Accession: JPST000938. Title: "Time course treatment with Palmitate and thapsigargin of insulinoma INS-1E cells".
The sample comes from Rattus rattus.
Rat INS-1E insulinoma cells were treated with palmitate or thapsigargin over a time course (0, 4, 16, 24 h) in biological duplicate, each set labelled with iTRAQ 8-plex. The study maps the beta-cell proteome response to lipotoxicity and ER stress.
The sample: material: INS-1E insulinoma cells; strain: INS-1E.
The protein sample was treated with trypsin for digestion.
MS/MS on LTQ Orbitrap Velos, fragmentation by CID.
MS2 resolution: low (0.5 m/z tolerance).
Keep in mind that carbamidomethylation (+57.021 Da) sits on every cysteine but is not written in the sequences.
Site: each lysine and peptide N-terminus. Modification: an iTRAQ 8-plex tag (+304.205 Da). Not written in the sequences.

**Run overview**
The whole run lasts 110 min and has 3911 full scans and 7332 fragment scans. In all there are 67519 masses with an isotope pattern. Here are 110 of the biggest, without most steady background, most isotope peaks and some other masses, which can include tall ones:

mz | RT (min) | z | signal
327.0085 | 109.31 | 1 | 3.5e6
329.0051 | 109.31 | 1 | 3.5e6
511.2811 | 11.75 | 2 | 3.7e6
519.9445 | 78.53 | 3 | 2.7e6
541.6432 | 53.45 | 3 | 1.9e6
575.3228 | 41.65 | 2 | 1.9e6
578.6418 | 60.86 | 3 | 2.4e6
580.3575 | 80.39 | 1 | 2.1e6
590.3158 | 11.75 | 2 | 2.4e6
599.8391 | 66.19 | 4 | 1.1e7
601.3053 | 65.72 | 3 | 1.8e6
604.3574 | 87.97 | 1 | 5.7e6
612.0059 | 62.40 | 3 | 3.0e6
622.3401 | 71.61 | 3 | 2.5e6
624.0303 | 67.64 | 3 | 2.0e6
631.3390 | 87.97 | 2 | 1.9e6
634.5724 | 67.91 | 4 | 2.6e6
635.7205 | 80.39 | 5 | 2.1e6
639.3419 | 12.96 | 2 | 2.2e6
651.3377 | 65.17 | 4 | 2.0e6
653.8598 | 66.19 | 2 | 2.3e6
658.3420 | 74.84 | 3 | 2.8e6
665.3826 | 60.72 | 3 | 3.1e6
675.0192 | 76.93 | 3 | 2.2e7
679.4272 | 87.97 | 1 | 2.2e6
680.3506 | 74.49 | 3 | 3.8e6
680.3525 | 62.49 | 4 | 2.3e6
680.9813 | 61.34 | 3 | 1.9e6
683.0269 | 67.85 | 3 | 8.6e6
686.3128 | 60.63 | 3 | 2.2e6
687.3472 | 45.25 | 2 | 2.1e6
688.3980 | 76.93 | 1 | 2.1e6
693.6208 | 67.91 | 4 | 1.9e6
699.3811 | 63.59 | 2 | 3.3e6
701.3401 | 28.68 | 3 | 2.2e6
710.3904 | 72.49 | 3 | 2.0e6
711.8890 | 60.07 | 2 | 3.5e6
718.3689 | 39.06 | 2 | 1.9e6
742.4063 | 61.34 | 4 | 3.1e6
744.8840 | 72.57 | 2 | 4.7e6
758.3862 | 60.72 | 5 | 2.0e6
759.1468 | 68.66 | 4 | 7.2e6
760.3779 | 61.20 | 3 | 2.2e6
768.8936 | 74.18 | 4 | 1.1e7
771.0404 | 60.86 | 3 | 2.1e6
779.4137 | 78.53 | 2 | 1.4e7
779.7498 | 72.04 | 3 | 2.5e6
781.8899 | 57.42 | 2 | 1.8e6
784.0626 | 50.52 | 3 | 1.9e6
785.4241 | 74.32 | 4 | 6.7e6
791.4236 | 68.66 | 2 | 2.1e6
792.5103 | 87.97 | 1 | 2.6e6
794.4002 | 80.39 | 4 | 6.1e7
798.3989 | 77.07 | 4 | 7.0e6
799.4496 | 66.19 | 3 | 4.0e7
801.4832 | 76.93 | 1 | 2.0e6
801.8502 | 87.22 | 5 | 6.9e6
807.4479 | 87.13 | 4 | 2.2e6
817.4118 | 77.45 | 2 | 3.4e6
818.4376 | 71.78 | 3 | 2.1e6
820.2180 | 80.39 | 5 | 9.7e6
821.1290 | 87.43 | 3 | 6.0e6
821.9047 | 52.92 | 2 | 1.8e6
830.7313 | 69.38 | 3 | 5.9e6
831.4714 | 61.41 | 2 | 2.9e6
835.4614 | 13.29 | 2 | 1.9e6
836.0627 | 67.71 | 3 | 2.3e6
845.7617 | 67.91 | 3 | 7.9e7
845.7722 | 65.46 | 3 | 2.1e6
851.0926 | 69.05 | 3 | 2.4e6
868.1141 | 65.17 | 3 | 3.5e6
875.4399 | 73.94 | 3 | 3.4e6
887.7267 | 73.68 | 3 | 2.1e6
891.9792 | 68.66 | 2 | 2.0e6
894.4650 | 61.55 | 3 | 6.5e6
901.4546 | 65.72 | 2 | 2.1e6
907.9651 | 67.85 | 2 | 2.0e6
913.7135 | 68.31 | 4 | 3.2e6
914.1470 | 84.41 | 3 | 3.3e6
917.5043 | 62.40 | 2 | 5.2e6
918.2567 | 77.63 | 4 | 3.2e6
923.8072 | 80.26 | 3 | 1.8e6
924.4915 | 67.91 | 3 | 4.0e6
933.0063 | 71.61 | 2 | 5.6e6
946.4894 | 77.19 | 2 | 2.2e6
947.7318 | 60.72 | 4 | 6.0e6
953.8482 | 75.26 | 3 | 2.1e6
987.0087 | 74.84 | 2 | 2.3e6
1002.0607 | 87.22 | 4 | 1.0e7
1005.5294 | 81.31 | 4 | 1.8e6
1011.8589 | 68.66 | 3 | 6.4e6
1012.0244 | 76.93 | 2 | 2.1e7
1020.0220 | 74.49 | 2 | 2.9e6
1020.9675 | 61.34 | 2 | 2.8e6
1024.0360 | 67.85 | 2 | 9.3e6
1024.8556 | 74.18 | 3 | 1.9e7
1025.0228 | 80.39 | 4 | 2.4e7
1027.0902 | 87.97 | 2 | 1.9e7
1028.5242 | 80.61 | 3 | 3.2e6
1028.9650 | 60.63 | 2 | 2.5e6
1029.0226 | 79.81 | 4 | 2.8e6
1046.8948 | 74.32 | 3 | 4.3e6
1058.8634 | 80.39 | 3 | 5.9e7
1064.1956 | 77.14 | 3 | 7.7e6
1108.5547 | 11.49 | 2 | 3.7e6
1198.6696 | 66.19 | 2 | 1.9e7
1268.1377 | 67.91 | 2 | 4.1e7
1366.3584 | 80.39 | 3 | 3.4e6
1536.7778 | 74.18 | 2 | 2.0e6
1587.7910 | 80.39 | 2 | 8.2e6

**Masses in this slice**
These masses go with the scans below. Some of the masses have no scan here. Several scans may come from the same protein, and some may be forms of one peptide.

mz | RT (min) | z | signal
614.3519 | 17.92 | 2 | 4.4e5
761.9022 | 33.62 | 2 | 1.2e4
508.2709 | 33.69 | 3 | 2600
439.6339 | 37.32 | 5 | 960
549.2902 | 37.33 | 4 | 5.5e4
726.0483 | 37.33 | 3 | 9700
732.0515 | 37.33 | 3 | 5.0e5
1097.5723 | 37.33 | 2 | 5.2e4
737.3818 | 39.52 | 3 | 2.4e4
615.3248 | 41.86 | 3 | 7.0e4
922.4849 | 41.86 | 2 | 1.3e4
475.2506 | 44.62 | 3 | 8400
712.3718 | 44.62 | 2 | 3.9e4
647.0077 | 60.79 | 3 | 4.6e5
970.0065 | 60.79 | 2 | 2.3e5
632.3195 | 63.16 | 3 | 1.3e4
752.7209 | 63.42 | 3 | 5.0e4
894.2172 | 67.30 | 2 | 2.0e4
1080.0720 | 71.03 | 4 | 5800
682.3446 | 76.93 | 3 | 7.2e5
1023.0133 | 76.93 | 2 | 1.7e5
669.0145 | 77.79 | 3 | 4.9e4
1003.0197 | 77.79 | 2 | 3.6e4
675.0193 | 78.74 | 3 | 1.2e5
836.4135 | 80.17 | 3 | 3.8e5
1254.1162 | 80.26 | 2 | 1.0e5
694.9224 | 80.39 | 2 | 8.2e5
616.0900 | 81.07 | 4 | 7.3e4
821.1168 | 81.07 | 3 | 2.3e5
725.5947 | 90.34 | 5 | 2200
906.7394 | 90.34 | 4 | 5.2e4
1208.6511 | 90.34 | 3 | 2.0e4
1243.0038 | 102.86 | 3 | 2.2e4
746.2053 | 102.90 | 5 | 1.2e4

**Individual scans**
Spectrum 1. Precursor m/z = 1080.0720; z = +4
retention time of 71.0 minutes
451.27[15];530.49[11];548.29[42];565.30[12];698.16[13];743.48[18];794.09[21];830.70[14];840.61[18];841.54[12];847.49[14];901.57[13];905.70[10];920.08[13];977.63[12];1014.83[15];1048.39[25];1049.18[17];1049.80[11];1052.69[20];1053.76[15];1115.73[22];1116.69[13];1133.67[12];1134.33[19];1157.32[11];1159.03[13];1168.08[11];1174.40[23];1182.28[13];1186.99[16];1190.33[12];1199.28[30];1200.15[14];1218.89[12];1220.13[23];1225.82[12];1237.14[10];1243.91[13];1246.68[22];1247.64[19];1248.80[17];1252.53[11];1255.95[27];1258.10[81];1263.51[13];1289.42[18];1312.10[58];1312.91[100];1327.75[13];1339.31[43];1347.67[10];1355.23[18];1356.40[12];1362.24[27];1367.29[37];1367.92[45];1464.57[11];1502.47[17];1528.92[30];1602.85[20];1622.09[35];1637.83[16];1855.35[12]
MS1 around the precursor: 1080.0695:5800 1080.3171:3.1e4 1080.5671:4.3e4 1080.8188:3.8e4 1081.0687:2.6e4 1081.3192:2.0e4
Fragment matches: -
Ranking: unidentified

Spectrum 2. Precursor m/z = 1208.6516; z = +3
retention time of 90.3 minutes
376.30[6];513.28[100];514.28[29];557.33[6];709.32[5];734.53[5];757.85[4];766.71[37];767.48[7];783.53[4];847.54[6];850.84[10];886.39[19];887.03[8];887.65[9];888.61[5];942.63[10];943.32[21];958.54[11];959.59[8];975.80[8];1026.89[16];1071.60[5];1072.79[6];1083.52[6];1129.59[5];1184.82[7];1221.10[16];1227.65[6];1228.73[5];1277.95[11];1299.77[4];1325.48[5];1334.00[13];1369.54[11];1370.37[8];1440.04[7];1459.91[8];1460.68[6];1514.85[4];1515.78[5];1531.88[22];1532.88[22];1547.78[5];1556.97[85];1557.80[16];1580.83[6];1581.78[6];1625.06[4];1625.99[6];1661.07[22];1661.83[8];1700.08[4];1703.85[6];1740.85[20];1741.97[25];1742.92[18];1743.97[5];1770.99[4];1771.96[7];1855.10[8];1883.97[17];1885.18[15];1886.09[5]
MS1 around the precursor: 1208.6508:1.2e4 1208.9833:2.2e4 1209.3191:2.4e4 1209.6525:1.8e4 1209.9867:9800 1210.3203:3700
Fragment matches: {"513.28": "y4", "887.65": "y8", "958.54": "y9", "1071.60": "y10", "1299.77": "y12", "1740.85": "y16", "1625.06": "y30^2", "376.30": "b1", "734.53": "b4", "847.54": "b5", "1531.88": "b11", "766.71": "b11^2", "1700.08": "b13", "1770.99": "b14", "886.39": "b14^2", "1883.97": "b15", "942.63": "b15^2", "1026.89": "b17^2", "1221.10": "b20^2", "1334.00": "b22^2", "1369.54": "b23^2", "1129.59": "b8-H2O", "1514.85": "b11-NH3", "514.28": "y4 isotope", "888.61": "y8 isotope", "959.59": "y9 isotope", "1515.78": "b11-NH3 isotope", "1532.88": "b11 isotope", "1741.97": "y16 isotope"}
Ranking:
* ATEQLQTALRDPAALPALCDLLASATDPQIR, 0.99

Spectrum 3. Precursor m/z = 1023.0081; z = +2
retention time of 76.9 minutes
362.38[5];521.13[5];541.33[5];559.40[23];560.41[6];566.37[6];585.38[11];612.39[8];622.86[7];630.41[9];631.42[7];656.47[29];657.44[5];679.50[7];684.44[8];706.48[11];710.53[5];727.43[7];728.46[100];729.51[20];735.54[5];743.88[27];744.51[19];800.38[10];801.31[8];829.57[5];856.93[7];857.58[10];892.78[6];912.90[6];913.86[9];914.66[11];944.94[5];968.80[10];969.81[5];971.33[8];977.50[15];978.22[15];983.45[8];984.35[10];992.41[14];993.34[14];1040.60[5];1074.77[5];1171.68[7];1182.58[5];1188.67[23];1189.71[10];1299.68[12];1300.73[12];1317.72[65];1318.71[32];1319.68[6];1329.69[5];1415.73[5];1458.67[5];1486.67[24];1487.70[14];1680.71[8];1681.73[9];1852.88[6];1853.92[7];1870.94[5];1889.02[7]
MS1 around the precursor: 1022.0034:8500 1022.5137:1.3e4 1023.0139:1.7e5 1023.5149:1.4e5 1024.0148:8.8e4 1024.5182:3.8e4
Fragment matches: {"559.40": "y5", "914.66": "y8", "1074.77": "y9", "1188.67": "y10", "1317.72": "y11", "362.38": "b1", "728.46": "b5", "857.58": "b6", "971.33": "b7", "1486.67": "b11", "1870.94": "b15", "541.33": "y5-H2O", "1171.68": "y10-NH3", "1299.68": "y11-H2O", "1852.88": "b15-H2O", "829.57": "a6", "1329.69": "a10", "1458.67": "a11", "560.41": "y5 isotope", "729.51": "b5 isotope", "1189.71": "y10 isotope", "1318.71": "y11 isotope", "1487.70": "b11 isotope"}
Ranking:
* GAGTDENCLIEILASR with a sodium ion in place of a proton (+21.982 Da) (unlocalised), 0.90

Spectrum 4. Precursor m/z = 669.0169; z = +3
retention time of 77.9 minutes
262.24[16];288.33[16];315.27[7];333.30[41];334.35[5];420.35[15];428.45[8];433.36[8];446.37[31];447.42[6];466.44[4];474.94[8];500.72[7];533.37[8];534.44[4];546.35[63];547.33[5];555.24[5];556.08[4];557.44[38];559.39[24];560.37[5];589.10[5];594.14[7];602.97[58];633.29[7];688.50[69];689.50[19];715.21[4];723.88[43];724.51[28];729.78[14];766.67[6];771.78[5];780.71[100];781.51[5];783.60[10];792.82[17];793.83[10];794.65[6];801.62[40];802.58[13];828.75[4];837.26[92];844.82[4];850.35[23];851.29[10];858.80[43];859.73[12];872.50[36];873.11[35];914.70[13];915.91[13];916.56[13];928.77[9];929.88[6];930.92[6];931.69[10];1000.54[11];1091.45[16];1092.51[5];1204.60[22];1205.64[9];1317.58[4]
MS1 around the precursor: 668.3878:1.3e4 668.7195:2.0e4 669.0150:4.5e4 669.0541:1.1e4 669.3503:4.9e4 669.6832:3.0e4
Fragment matches: {"262.24": "y2", "333.30": "y3", "446.37": "y4", "559.39": "y5", "688.50": "y6", "801.62": "y7", "914.70": "y8", "433.36": "b2", "1091.45": "b8", "546.35": "b8^2", "1204.60": "b9", "602.97": "b9^2", "723.88": "b11^2", "780.71": "b12^2", "837.26": "b13^2", "872.50": "b14^2", "315.27": "y3-H2O", "428.45": "y4-H2O", "783.60": "y7-H2O", "447.42": "y4 isotope", "560.37": "y5 isotope", "689.50": "y6 isotope", "802.58": "y7 isotope", "1092.51": "b8 isotope", "1205.64": "b9 isotope"}
Ranking:
* GAGT(-h2o)DENCLIEILASR, 0.55
* GAGTDE(-h2o)NCLIEILASR, 0.20
* GAGTD(-h2o)ENCLIEILASR, 0.15
The doubt is over which residue is modified.

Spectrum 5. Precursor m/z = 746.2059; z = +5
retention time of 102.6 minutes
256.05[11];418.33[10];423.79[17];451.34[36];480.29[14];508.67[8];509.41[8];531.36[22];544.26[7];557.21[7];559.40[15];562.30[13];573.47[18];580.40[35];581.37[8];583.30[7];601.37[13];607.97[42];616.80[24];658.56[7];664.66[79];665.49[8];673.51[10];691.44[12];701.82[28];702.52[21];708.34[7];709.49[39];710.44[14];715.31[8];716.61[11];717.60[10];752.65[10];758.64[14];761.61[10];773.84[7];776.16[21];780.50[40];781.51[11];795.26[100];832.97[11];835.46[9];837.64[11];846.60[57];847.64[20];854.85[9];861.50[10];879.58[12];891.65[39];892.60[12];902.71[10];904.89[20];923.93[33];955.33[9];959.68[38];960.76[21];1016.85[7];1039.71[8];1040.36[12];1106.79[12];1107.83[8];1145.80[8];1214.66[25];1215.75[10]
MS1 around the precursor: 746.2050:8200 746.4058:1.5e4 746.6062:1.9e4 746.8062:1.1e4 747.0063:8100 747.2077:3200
Fragment matches: {"451.34": "y1", "580.40": "y2", "709.49": "y3", "780.50": "y4", "879.58": "y5", "761.61": "y12^2", "891.65": "y14^2", "1106.79": "y18^2", "418.33": "b1", "531.36": "b2", "846.60": "b5", "959.68": "b6", "1016.85": "b7", "1145.80": "b8", "923.93": "b15^2", "691.44": "y3-H2O", "861.50": "y5-H2O", "1214.66": "b9-H2O", "581.37": "y2 isotope", "710.44": "y3 isotope", "781.51": "y4 isotope", "847.64": "b5 isotope", "960.76": "b6 isotope", "1215.75": "b9-H2O isotope"}
Ranking:
* LISEVIGESLGIPM(ox)SVLM(ox)GANIASEVAEEK, 0.90

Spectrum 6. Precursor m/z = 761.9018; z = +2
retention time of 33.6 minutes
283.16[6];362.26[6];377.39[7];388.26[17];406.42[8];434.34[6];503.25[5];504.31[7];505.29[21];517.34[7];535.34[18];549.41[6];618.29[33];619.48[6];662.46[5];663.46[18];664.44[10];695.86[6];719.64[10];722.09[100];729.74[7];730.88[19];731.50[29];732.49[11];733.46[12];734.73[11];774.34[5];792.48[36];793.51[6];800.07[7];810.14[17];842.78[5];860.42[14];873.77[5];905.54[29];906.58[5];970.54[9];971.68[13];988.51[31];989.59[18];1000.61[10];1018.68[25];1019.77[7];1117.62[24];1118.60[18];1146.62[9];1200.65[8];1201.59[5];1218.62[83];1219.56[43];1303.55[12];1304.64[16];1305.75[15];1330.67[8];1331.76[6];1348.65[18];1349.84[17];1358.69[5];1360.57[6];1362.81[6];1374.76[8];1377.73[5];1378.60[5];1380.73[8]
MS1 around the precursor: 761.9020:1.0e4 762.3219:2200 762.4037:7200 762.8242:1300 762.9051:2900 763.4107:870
Fragment matches: {"377.39": "y3", "505.29": "y4", "618.29": "y5", "731.50": "y6", "860.42": "y7", "988.51": "y8", "1117.62": "y9", "406.42": "b1", "535.34": "b2", "663.46": "b3", "792.48": "b4", "905.54": "b5", "1018.68": "b6", "1146.62": "b7", "1348.65": "b9", "970.54": "y8-H2O", "517.34": "b2-H2O", "774.34": "b4-H2O", "1000.61": "b6-H2O", "1330.67": "b9-H2O", "619.48": "y5 isotope", "664.44": "b3 isotope", "732.49": "y6 isotope", "793.51": "b4 isotope", "906.58": "b5 isotope", "989.59": "y8 isotope", "1019.77": "b6 isotope", "1118.60": "y9 isotope", "1349.84": "b9 isotope"}
Ranking:
* TEQEIIQSDR, 0.99

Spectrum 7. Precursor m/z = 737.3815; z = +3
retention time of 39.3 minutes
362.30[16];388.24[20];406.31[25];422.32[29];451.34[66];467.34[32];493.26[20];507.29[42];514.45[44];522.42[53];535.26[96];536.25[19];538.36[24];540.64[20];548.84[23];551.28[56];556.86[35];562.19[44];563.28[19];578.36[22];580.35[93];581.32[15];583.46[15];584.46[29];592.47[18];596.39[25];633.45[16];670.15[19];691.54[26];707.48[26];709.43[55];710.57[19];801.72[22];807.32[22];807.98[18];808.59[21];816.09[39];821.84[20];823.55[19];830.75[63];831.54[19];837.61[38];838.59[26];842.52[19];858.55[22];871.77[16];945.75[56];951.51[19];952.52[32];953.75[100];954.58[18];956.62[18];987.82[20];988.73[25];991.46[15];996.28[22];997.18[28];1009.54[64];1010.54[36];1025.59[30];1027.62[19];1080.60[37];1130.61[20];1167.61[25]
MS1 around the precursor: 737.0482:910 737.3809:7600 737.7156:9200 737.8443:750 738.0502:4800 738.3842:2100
Fragment matches: {"451.34": "y1", "580.35": "y2", "709.43": "y3", "837.61": "y4", "952.52": "y5", "1009.54": "y6", "1080.60": "y7", "1167.61": "y8", "584.46": "y8^2", "406.31": "b1", "535.26": "b2", "858.55": "b5", "522.42": "b7^2", "1130.61": "b8", "816.09": "b13^2", "1025.59": "b7-H2O", "556.86": "b8-H2O^2", "592.47": "b9-H2O^2", "507.29": "a2", "536.25": "b2 isotope", "581.32": "y2 isotope", "710.57": "y3 isotope", "1010.54": "y6 isotope"}
Ranking:
* TEPP(ox)LNASAGDQEEK, 0.30
* TEP(ox)PLNASAGDQEEK, 0.30
The doubt is over which residue is modified.

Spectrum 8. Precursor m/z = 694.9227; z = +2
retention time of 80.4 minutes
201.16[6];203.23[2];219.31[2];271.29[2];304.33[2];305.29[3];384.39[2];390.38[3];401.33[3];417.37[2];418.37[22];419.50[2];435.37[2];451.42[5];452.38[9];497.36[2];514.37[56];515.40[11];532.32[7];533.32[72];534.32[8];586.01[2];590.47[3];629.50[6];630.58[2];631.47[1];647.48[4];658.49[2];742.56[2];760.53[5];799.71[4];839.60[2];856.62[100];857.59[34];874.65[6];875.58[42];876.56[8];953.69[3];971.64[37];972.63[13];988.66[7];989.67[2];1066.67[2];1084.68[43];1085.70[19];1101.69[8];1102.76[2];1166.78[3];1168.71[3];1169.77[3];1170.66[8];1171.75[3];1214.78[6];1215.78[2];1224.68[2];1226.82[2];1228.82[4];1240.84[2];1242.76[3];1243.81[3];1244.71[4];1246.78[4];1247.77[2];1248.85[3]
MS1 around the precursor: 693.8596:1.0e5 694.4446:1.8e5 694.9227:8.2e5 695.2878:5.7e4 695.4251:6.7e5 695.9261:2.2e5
Fragment matches: {"401.33": "y3", "514.37": "y4", "799.71": "y7", "856.62": "y8", "971.64": "y9", "418.37": "b1", "533.32": "b2", "590.47": "b3", "647.48": "b4", "760.53": "b5", "875.58": "b6", "988.66": "b7", "1101.69": "b8", "1214.78": "b9", "271.29": "y2-NH3", "384.39": "y3-NH3", "497.36": "y4-NH3", "839.60": "y8-NH3", "953.69": "y9-H2O", "390.38": "a1", "419.50": "b1 isotope", "534.32": "b2 isotope", "857.59": "y8 isotope", "876.56": "b6 isotope", "972.63": "y9 isotope", "989.67": "b7 isotope", "1102.76": "b8 isotope", "1215.78": "b9 isotope"}
Ranking:
* LDGGLDLLLR, 0.99

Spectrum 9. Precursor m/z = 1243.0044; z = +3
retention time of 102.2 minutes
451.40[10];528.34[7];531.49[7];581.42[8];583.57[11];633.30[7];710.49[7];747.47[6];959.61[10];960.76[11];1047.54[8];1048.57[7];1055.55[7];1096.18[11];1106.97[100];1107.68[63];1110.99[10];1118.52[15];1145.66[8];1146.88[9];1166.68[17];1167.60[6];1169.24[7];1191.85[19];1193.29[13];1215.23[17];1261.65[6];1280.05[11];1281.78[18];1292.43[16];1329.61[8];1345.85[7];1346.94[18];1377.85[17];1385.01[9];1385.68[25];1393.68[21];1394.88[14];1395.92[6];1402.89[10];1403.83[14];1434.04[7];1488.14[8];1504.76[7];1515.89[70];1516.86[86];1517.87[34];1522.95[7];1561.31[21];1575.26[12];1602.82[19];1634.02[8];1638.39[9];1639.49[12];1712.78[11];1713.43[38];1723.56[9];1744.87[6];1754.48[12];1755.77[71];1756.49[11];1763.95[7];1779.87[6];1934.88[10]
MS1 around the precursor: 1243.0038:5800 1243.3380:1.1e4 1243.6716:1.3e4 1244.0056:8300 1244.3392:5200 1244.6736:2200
The same neutral mass as scan 5, at another charge and at about the same time. Recurring here: that scan's b2, b6, b8, y1 and y18^2.
Fragment matches: {"451.40": "y1", "1166.68": "y8", "1393.68": "y10", "1106.97": "y18^2", "1191.85": "y20^2", "1385.01": "y24^2", "531.49": "b2", "747.47": "b4", "959.61": "b6", "1145.66": "b8", "1345.85": "b10", "1402.89": "b11", "1515.89": "b12", "1261.65": "y9-H2O", "1504.76": "y12-NH3", "1763.95": "y14-H2O"}
Ranking:
* LISEVIGESLGIPM(ox)SVLM(ox)GANIASEVAEEK, 0.90

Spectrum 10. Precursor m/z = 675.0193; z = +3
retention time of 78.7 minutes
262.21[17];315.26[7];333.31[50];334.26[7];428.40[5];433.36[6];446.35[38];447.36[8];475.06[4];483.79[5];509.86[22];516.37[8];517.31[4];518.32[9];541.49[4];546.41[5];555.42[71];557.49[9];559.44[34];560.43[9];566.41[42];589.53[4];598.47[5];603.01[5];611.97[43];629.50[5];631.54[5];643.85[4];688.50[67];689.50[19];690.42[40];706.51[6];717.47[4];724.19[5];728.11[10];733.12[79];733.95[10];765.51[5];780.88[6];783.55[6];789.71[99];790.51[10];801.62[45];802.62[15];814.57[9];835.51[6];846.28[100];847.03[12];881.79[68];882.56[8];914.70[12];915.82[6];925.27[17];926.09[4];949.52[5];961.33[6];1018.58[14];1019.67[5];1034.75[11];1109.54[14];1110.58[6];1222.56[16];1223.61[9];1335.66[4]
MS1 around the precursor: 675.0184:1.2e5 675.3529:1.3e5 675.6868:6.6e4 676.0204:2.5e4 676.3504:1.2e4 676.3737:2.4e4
Compared with scan 3, this peptide measures about 21.97 Da lighter. Shared peaks include scan 3's y5 and y8. Moved by the same mass: scan 3's b5 to 706.51, b6 to 835.51, b7 to 949.52.
Fragment matches: {"262.21": "y2", "333.31": "y3", "446.35": "y4", "559.44": "y5", "688.50": "y6", "801.62": "y7", "914.70": "y8", "433.36": "b2", "706.51": "b5", "835.51": "b6", "949.52": "b7", "1109.54": "b8", "555.42": "b8^2", "1222.56": "b9", "611.97": "b9^2", "1335.66": "b10", "733.12": "b11^2", "789.71": "b12^2", "846.28": "b13^2", "881.79": "b14^2", "925.27": "b15^2", "315.26": "y3-H2O", "428.40": "y4-H2O", "541.49": "y5-H2O", "783.55": "y7-H2O", "546.41": "b8-H2O^2", "603.01": "b9-H2O^2", "447.36": "y4 isotope", "560.43": "y5 isotope", "689.50": "y6 isotope", "802.62": "y7 isotope", "915.82": "y8 isotope", "1110.58": "b8 isotope", "1223.61": "b9 isotope"}
Ranking:
* GAGTDENCLIEILASR, 0.99

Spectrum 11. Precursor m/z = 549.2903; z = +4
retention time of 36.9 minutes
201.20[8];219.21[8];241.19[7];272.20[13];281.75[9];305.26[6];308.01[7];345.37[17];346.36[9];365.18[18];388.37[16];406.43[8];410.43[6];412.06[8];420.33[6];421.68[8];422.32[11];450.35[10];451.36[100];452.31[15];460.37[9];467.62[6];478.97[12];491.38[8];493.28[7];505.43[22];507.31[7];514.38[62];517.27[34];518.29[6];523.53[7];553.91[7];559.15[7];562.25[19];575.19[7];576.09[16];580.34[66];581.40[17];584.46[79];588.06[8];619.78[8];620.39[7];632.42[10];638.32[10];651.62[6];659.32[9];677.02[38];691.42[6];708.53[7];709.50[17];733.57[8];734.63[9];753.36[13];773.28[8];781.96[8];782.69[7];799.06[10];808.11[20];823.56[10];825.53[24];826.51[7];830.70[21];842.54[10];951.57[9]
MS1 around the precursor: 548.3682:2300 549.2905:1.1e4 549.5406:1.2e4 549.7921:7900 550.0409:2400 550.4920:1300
Fragment matches: {"451.36": "y1", "580.34": "y2", "709.50": "y3", "584.46": "y8^2", "619.78": "y9^2", "677.02": "y10^2", "733.57": "y11^2", "781.96": "y12^2", "830.70": "y13^2", "406.43": "b1", "632.42": "b3", "842.54": "b5", "514.38": "b7^2", "808.11": "b13^2", "691.42": "y3-H2O", "517.27": "b2-H2O", "734.63": "b12-H2O^2", "799.06": "b13-H2O^2", "507.31": "a2", "505.43": "y6^2 or b7-H2O^2", "452.31": "y1 isotope", "518.29": "b2-H2O isotope", "581.40": "y2 isotope"}
Ranking:
* TEPPLNASAGDQEEK, 0.99

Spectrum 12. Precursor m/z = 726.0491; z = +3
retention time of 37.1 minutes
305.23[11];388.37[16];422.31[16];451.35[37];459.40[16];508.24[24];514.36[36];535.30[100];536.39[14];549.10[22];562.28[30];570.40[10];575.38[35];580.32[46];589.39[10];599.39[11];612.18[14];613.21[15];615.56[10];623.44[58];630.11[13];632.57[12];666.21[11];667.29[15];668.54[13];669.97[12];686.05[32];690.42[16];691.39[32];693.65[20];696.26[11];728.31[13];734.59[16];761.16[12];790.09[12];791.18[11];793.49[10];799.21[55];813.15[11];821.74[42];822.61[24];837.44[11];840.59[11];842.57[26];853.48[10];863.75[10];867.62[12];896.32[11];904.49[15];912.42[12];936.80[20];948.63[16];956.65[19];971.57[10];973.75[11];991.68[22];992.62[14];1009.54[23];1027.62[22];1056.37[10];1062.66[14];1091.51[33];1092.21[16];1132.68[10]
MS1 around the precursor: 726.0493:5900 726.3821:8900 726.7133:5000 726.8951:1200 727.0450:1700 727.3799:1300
Compared with scan 11, the neutral mass is about 18.01 Da lighter. The peaks in common include that scan's b5, b7^2, y1 and y2. Shifted by that mass, divided by the ion's charge: that scan's b13^2 to 799.21, y8^2 to 575.38, y13^2 to 821.74.
Fragment matches: {"451.35": "y1", "580.32": "y2", "837.44": "y4", "1009.54": "y6", "575.38": "y8^2", "821.74": "y13^2", "535.30": "b2", "842.57": "b5", "956.65": "b6", "1027.62": "b7", "514.36": "b7^2", "549.10": "b8^2", "734.59": "b12^2", "799.21": "b13^2", "691.39": "y3-H2O", "790.09": "b13-H2O^2", "536.39": "b2 isotope"}
Ranking:
* TEPPLNAS(-h2o)AGDQEEK, 0.70
* TEPPLNASAGD(-h2o)QEEK, 0.15
The doubt is over which residue is modified.

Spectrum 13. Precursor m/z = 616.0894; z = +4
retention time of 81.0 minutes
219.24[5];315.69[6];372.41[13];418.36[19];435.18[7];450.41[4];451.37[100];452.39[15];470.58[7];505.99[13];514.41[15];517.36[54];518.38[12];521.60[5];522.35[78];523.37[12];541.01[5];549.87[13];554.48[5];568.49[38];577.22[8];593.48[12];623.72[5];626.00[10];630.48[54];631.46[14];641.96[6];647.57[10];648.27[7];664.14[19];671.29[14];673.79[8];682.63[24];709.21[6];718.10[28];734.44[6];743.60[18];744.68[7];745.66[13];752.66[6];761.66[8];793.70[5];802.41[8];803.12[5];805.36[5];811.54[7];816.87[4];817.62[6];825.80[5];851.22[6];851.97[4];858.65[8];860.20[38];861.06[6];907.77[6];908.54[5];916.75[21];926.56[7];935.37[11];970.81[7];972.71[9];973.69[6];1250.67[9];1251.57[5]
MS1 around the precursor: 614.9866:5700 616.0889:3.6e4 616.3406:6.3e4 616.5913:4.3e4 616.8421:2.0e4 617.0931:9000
Fragment matches: {"451.37": "y1", "522.35": "y2", "593.48": "y3", "811.54": "y4", "514.41": "y6^2", "549.87": "y7^2", "664.14": "y9^2", "745.66": "y10^2", "802.41": "y11^2", "860.20": "y12^2", "916.75": "y13^2", "418.36": "b1", "517.36": "b2", "630.48": "b3", "743.60": "b4", "372.41": "b4^2", "858.65": "b5", "972.71": "b6", "568.49": "b7^2", "1250.67": "b8", "626.00": "b8^2", "682.63": "b9^2", "718.10": "b10^2", "761.66": "b11^2", "935.37": "b13^2", "452.39": "y1 isotope", "518.38": "b2 isotope", "523.37": "y2 isotope", "631.46": "b3 isotope", "744.68": "b4 isotope", "973.69": "b6 isotope", "1251.57": "b8 isotope"}
Ranking:
* LVILDNYDLASEW(diox)AAK, 0.90

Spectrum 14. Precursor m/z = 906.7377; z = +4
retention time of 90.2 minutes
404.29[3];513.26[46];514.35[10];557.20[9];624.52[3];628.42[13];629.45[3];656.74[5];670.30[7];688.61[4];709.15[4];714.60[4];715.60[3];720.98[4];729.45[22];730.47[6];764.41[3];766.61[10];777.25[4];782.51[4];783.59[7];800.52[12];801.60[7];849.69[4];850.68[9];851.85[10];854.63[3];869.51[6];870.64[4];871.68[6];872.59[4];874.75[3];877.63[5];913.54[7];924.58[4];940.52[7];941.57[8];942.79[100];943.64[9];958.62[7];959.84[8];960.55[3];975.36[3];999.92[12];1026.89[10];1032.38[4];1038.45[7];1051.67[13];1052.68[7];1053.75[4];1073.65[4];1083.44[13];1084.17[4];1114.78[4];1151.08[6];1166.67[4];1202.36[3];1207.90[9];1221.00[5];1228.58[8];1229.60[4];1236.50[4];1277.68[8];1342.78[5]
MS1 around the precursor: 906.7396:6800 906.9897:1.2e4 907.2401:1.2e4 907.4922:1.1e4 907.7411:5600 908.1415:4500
Same neutral mass as scan 2, in a different charge state and at about the same time. The peaks in common include scan 2's b11^2, b15^2, b17^2 and y4.
Fragment matches: {"513.26": "y4", "628.42": "y5", "729.45": "y6", "800.52": "y7", "766.61": "b11^2", "850.68": "b13^2", "942.79": "b15^2", "1026.89": "b17^2", "1083.44": "b18^2", "1277.68": "b21^2", "782.51": "y7-H2O", "869.51": "y8-H2O", "940.52": "y9-H2O", "941.57": "y9-NH3", "1166.67": "y11-H2O", "514.35": "y4 isotope", "629.45": "y5 isotope", "801.60": "y7 isotope"}
Ranking:
* ATEQLQTALRDPAALPALCDLLASATDPQIR, 0.99

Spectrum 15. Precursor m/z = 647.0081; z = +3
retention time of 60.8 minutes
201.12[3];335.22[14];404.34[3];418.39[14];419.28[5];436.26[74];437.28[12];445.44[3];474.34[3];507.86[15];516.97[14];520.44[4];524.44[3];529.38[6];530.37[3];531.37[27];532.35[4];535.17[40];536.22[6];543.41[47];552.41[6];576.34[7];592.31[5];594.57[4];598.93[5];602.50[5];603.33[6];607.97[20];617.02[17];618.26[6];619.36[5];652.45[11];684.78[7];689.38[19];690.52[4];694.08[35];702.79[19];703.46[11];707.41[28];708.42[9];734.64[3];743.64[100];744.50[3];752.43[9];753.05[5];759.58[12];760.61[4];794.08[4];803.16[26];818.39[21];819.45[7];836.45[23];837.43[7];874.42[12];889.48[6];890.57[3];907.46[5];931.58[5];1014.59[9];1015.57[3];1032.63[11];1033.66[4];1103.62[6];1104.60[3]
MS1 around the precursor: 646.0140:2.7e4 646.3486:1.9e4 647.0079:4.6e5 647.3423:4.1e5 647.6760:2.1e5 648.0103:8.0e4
Fragment matches: {"335.22": "y2", "436.26": "y3", "535.17": "y4", "707.41": "y6", "836.45": "y7", "907.46": "y8", "418.39": "b1", "531.37": "b2", "759.58": "b4", "931.58": "b6", "1032.63": "b7", "516.97": "b7^2", "1103.62": "b8", "552.41": "b8^2", "617.02": "b9^2", "652.45": "b10^2", "702.79": "b11^2", "803.16": "b13^2", "689.38": "y6-H2O", "818.39": "y7-H2O", "889.48": "y8-H2O", "1014.59": "b7-H2O", "507.86": "b7-H2O^2", "543.41": "b8-H2O^2", "607.97": "b9-H2O^2", "694.08": "b11-H2O^2", "743.64": "b12-H2O^2", "794.08": "b13-H2O^2", "602.50": "a3", "752.43": "b12^2 or y14-H2O^2", "419.28": "b1 isotope", "437.28": "y3 isotope", "532.35": "b2 isotope", "536.22": "y4 isotope", "690.52": "y6-H2O isotope", "708.42": "y6 isotope", "760.61": "b4 isotope", "837.43": "y7 isotope", "890.57": "y8-H2O isotope", "1015.57": "b7-H2O isotope", "1033.66": "b7 isotope", "1104.60": "b8 isotope"}
Ranking:
* LLVEDGTAEATVTCR, 0.99

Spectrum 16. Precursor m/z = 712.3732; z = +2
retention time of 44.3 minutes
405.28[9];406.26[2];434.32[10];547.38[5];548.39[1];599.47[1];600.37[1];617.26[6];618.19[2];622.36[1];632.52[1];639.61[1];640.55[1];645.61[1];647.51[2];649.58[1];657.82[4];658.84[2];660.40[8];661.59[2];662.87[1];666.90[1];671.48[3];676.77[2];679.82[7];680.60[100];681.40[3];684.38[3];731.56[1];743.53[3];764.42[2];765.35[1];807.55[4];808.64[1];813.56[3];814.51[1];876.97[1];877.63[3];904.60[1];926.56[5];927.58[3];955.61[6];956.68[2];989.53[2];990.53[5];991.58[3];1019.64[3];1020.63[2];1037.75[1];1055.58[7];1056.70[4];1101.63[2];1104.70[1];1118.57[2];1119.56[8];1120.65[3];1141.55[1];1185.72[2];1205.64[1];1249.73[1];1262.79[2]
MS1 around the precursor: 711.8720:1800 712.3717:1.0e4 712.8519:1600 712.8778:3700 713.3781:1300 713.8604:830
Fragment matches: {"405.28": "y3", "617.26": "y5", "990.53": "y8", "434.32": "b1", "547.38": "b2", "660.40": "b3", "807.55": "b4", "1019.64": "b6", "1120.65": "b7", "548.39": "b2 isotope", "618.19": "y5 isotope", "661.59": "b3 isotope", "808.64": "b4 isotope", "1020.63": "b6 isotope"}
Ranking:
* ELLM(ox)PDTER, 0.99

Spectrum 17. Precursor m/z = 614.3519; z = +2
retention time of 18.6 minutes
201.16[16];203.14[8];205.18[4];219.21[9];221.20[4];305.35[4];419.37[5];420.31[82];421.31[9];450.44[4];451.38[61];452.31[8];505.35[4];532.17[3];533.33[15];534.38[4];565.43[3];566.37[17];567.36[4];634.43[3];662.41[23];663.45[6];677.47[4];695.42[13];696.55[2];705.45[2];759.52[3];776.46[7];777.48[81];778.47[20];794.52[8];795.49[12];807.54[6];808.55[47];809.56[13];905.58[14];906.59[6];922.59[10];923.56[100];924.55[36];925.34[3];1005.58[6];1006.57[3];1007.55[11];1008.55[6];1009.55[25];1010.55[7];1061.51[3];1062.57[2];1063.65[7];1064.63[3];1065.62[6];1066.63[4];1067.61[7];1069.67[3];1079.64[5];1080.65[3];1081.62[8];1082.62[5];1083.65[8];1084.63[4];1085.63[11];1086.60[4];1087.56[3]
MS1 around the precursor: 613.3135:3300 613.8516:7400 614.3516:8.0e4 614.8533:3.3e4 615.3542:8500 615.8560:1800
Fragment matches: -
Ranking: no reliable match

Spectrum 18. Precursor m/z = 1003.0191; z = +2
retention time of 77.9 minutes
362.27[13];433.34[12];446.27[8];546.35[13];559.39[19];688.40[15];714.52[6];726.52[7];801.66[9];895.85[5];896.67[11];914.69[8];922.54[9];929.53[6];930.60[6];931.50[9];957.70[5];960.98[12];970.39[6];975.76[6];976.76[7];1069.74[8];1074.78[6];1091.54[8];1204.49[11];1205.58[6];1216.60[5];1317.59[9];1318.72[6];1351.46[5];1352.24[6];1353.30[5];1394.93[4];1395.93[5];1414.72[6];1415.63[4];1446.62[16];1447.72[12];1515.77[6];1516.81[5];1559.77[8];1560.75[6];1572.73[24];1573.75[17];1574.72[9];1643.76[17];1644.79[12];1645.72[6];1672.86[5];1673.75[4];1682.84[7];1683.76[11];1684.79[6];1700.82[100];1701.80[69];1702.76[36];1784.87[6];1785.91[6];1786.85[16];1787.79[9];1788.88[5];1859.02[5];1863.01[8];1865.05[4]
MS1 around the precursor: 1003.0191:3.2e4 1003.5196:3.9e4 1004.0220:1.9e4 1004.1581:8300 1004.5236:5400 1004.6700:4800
Fragment matches: {"446.27": "y4", "559.39": "y5", "801.66": "y7", "914.69": "y8", "1414.72": "y12", "1515.77": "y13", "1572.73": "y14", "1643.76": "y15", "362.27": "b1", "433.34": "b2", "931.50": "b7", "1091.54": "b8", "1204.49": "b9", "1446.62": "b11", "1559.77": "b12", "1672.86": "b13", "688.40": "b5 or y6", "1317.59": "b10 or y11", "1205.58": "b9 isotope", "1415.63": "y12 isotope", "1447.72": "b11 isotope", "1516.81": "y13 isotope", "1560.75": "b12 isotope", "1573.75": "y14 isotope", "1644.79": "y15 isotope", "1673.75": "b13 isotope"}
Ranking:
* GAGTD(-h2o)ENCLIEILASR, 0.35
* GAGT(-h2o)DENCLIEILASR, 0.35
* GAGTDE(-h2o)NCLIEILASR, 0.15
The doubt is over which residue is modified.

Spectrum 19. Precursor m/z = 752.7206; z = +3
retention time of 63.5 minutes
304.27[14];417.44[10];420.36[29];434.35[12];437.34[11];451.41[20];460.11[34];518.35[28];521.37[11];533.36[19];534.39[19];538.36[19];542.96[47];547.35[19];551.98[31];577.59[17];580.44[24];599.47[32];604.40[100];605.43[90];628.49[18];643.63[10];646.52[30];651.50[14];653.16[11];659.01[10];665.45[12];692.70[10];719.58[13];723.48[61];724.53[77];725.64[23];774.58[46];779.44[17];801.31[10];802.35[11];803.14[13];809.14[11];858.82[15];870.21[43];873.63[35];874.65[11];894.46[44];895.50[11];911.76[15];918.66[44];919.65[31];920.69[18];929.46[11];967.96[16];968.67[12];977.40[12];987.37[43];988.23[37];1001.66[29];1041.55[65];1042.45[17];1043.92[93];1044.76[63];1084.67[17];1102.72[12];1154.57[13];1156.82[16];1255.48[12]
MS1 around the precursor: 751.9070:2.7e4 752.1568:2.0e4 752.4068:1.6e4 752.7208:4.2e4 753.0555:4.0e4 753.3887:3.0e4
Fragment matches: {"304.27": "y2", "417.44": "y3", "518.35": "y4", "665.45": "y5", "779.44": "y6", "894.46": "y7", "1041.55": "y8", "521.37": "y8^2", "1154.57": "y9", "692.70": "y11^2", "434.35": "b1", "547.35": "b2", "646.52": "b3", "774.58": "b4", "873.63": "b5", "1001.66": "b6", "1102.72": "b7", "870.21": "b12^2", "977.40": "b14^2", "1084.67": "b7-H2O", "599.47": "b8-H2O^2", "628.49": "y10^2 or b3-H2O", "911.76": "b13-H2O^2 or y15^2", "874.65": "b5 isotope", "895.50": "y7 isotope", "1042.45": "y8 isotope"}
Ranking:
* ELVQVQTLM(ox)DNM(ox)TLER, 0.99

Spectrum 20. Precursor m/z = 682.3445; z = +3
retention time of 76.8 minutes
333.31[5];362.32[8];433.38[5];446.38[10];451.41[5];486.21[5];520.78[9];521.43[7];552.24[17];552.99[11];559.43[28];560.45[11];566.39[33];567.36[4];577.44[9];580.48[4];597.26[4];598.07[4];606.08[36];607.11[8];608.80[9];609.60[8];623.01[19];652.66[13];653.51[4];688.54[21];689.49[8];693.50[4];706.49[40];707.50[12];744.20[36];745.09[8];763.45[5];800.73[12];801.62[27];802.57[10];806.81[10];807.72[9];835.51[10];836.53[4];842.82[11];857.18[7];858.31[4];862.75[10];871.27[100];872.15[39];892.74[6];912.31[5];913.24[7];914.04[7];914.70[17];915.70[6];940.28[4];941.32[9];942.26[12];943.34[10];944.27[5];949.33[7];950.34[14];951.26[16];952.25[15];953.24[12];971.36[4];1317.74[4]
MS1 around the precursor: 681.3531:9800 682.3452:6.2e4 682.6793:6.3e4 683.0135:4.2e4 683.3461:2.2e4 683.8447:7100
Same neutral mass as scan 3, at another charge and at about the same time. Shared peaks include that scan's b1, y5, y8 and y11.
Fragment matches: {"333.31": "y3", "446.38": "y4", "559.43": "y5", "688.54": "y6", "801.62": "y7", "914.70": "y8", "1317.74": "y11", "806.81": "y14^2", "842.82": "y15^2", "362.32": "b1", "433.38": "b2", "566.39": "b8^2", "623.01": "b9^2", "744.20": "b11^2", "800.73": "b12^2", "857.18": "b13^2", "892.74": "b14^2", "560.45": "y5 isotope", "689.49": "y6 isotope", "802.57": "y7 isotope", "915.70": "y8 isotope"}
Ranking:
* GAGTDENCLIEILASR plus a sodium ion in place of a proton (+21.982 Da), site not determined, 0.90

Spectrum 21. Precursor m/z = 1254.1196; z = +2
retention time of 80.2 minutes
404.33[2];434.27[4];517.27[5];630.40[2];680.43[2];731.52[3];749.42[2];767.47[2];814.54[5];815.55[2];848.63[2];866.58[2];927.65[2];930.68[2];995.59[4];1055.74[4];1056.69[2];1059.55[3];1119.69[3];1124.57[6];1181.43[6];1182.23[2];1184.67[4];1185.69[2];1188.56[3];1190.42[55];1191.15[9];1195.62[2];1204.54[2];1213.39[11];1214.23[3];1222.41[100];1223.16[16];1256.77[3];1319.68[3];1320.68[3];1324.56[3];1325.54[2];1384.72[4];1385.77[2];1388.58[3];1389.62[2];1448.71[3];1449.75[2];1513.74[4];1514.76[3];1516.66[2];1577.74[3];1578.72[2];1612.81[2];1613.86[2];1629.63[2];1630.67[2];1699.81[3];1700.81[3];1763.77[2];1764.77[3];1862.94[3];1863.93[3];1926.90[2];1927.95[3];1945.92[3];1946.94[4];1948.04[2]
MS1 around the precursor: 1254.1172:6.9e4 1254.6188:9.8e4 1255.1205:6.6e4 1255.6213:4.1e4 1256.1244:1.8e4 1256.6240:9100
Fragment matches: {"404.33": "y4", "517.27": "y5", "630.40": "y6", "731.52": "y7", "1119.69": "y10", "1319.68": "y12", "1448.71": "y13", "1577.74": "y14", "1763.77": "y16", "1926.90": "y17", "434.27": "b1", "1059.55": "b6", "1188.56": "b7", "1388.58": "b9", "1516.66": "b10", "1629.63": "b11", "1320.68": "y12 isotope", "1389.62": "b9 isotope", "1449.75": "y13 isotope", "1578.72": "y14 isotope", "1630.67": "b11 isotope", "1764.77": "y16 isotope", "1927.95": "y17 isotope"}
Ranking:
* EM(ox)YSVEEAEQLM(ox)TLISAAR, 0.90

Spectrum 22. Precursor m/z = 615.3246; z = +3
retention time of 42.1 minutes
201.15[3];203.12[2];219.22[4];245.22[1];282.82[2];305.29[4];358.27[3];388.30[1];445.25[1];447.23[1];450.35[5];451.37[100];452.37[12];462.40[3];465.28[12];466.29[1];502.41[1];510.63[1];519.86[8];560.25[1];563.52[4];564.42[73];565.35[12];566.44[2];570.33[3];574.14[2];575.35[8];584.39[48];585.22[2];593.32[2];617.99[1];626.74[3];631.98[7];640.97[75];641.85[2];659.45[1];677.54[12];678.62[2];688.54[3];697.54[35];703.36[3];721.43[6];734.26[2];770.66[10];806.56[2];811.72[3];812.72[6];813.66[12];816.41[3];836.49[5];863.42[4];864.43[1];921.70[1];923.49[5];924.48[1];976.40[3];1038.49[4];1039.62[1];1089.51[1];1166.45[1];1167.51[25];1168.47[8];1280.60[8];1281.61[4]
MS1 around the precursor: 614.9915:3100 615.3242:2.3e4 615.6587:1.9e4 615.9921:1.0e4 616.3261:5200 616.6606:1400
Fragment matches: {"451.37": "y1", "564.42": "y2", "282.82": "y2^2", "677.54": "y3", "806.56": "y4", "465.28": "b1", "593.32": "b2", "721.43": "b3", "836.49": "b4", "923.49": "b5", "462.40": "b5^2", "1038.49": "b6", "519.86": "b6^2", "1167.51": "b7", "584.39": "b7^2", "1280.60": "b8", "640.97": "b8^2", "697.54": "b9^2", "703.36": "b3-H2O", "631.98": "b8-H2O^2", "688.54": "b9-H2O^2", "452.37": "y1 isotope", "466.29": "b1 isotope", "678.62": "y3 isotope", "924.48": "b5 isotope", "1039.62": "b6 isotope", "1168.47": "b7 isotope", "1281.61": "b8 isotope"}
Ranking:
* CQQDSDELLK, 0.99

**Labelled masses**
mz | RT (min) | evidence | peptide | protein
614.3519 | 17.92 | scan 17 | unknown | -
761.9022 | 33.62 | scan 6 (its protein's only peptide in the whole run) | TEQEIIQSDR | Tfip11 (rests on one peptide)
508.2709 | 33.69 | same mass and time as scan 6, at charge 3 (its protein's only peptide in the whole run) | TEQEIIQSDR | Tfip11 (rests on one peptide)
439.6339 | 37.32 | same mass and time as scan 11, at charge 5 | TEPPLNASAGDQEEK | Hyou1
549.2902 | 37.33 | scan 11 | TEPPLNASAGDQEEK | Hyou1
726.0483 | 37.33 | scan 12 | TEPPLNAS(-h2o)AGDQEEK (site uncertain) | Hyou1
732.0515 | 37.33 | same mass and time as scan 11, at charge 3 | TEPPLNASAGDQEEK | Hyou1
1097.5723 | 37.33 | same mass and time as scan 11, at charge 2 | TEPPLNASAGDQEEK | Hyou1
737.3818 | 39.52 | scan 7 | TEPP(ox)LNASAGDQEEK (only a guess) | Hyou1, if the peptide is right
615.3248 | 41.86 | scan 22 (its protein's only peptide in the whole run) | CQQDSDELLK | Uba6 (rests on one peptide)
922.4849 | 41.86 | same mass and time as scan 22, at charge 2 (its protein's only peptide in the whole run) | CQQDSDELLK | Uba6 (rests on one peptide)
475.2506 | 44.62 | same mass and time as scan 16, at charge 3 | ELLM(ox)PDTER | Ipo4
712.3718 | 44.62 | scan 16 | ELLM(ox)PDTER | Ipo4
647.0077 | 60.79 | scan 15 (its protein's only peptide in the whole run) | LLVEDGTAEATVTCR | Ctc1 (rests on one peptide)
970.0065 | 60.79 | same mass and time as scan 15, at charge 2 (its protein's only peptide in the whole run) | LLVEDGTAEATVTCR | Ctc1 (rests on one peptide)
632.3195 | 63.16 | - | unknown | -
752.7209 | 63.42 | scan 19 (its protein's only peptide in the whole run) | ELVQVQTLM(ox)DNM(ox)TLER | Eea1 (rests on one peptide)
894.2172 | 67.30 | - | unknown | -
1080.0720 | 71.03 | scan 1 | unknown | -
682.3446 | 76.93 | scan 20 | GAGTDENCLIEILASR with a sodium ion in place of a proton (+21.982 Da) (unlocalised) | Anxa10
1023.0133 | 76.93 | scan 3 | GAGTDENCLIEILASR and a sodium ion in place of a proton (+21.982 Da), position not fixed by the fragments | Anxa10
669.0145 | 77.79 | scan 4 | GAGT(-h2o)DENCLIEILASR (site uncertain) | Anxa10
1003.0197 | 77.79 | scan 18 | GAGTD(-h2o)ENCLIEILASR (site uncertain) | Anxa10
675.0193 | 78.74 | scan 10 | GAGTDENCLIEILASR | Anxa10
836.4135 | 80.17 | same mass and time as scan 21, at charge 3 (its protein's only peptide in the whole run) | EM(ox)YSVEEAEQLM(ox)TLISAAR | Oga (rests on one peptide)
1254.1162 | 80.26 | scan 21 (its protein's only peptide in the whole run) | EM(ox)YSVEEAEQLM(ox)TLISAAR | Oga (rests on one peptide)
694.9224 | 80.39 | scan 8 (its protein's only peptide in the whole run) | LDGGLDLLLR | Sarm1 (rests on one peptide)
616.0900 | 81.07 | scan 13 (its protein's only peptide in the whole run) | LVILDNYDLASEW(diox)AAK | Gnpda2 (rests on one peptide)
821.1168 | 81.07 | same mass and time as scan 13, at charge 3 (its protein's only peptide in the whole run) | LVILDNYDLASEW(diox)AAK | Gnpda2 (rests on one peptide)
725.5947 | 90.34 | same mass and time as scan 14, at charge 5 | ATEQLQTALRDPAALPALCDLLASATDPQIR | Ipo4
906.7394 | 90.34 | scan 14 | ATEQLQTALRDPAALPALCDLLASATDPQIR | Ipo4
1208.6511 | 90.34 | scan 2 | ATEQLQTALRDPAALPALCDLLASATDPQIR | Ipo4
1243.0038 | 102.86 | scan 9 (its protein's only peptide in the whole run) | LISEVIGESLGIPM(ox)SVLM(ox)GANIASEVAEEK | Gpd1 (rests on one peptide)
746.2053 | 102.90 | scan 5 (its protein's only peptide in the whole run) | LISEVIGESLGIPM(ox)SVLM(ox)GANIASEVAEEK | Gpd1 (rests on one peptide)

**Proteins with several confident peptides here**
- Scans 2, 14 and 16: 2 peptides of Importin 4 (Predicted), isoform CRA_b (Ipo4, A6KH24, Rattus norvegicus). These scans cover residues 12-20 and 24-54 of its 1081 residues.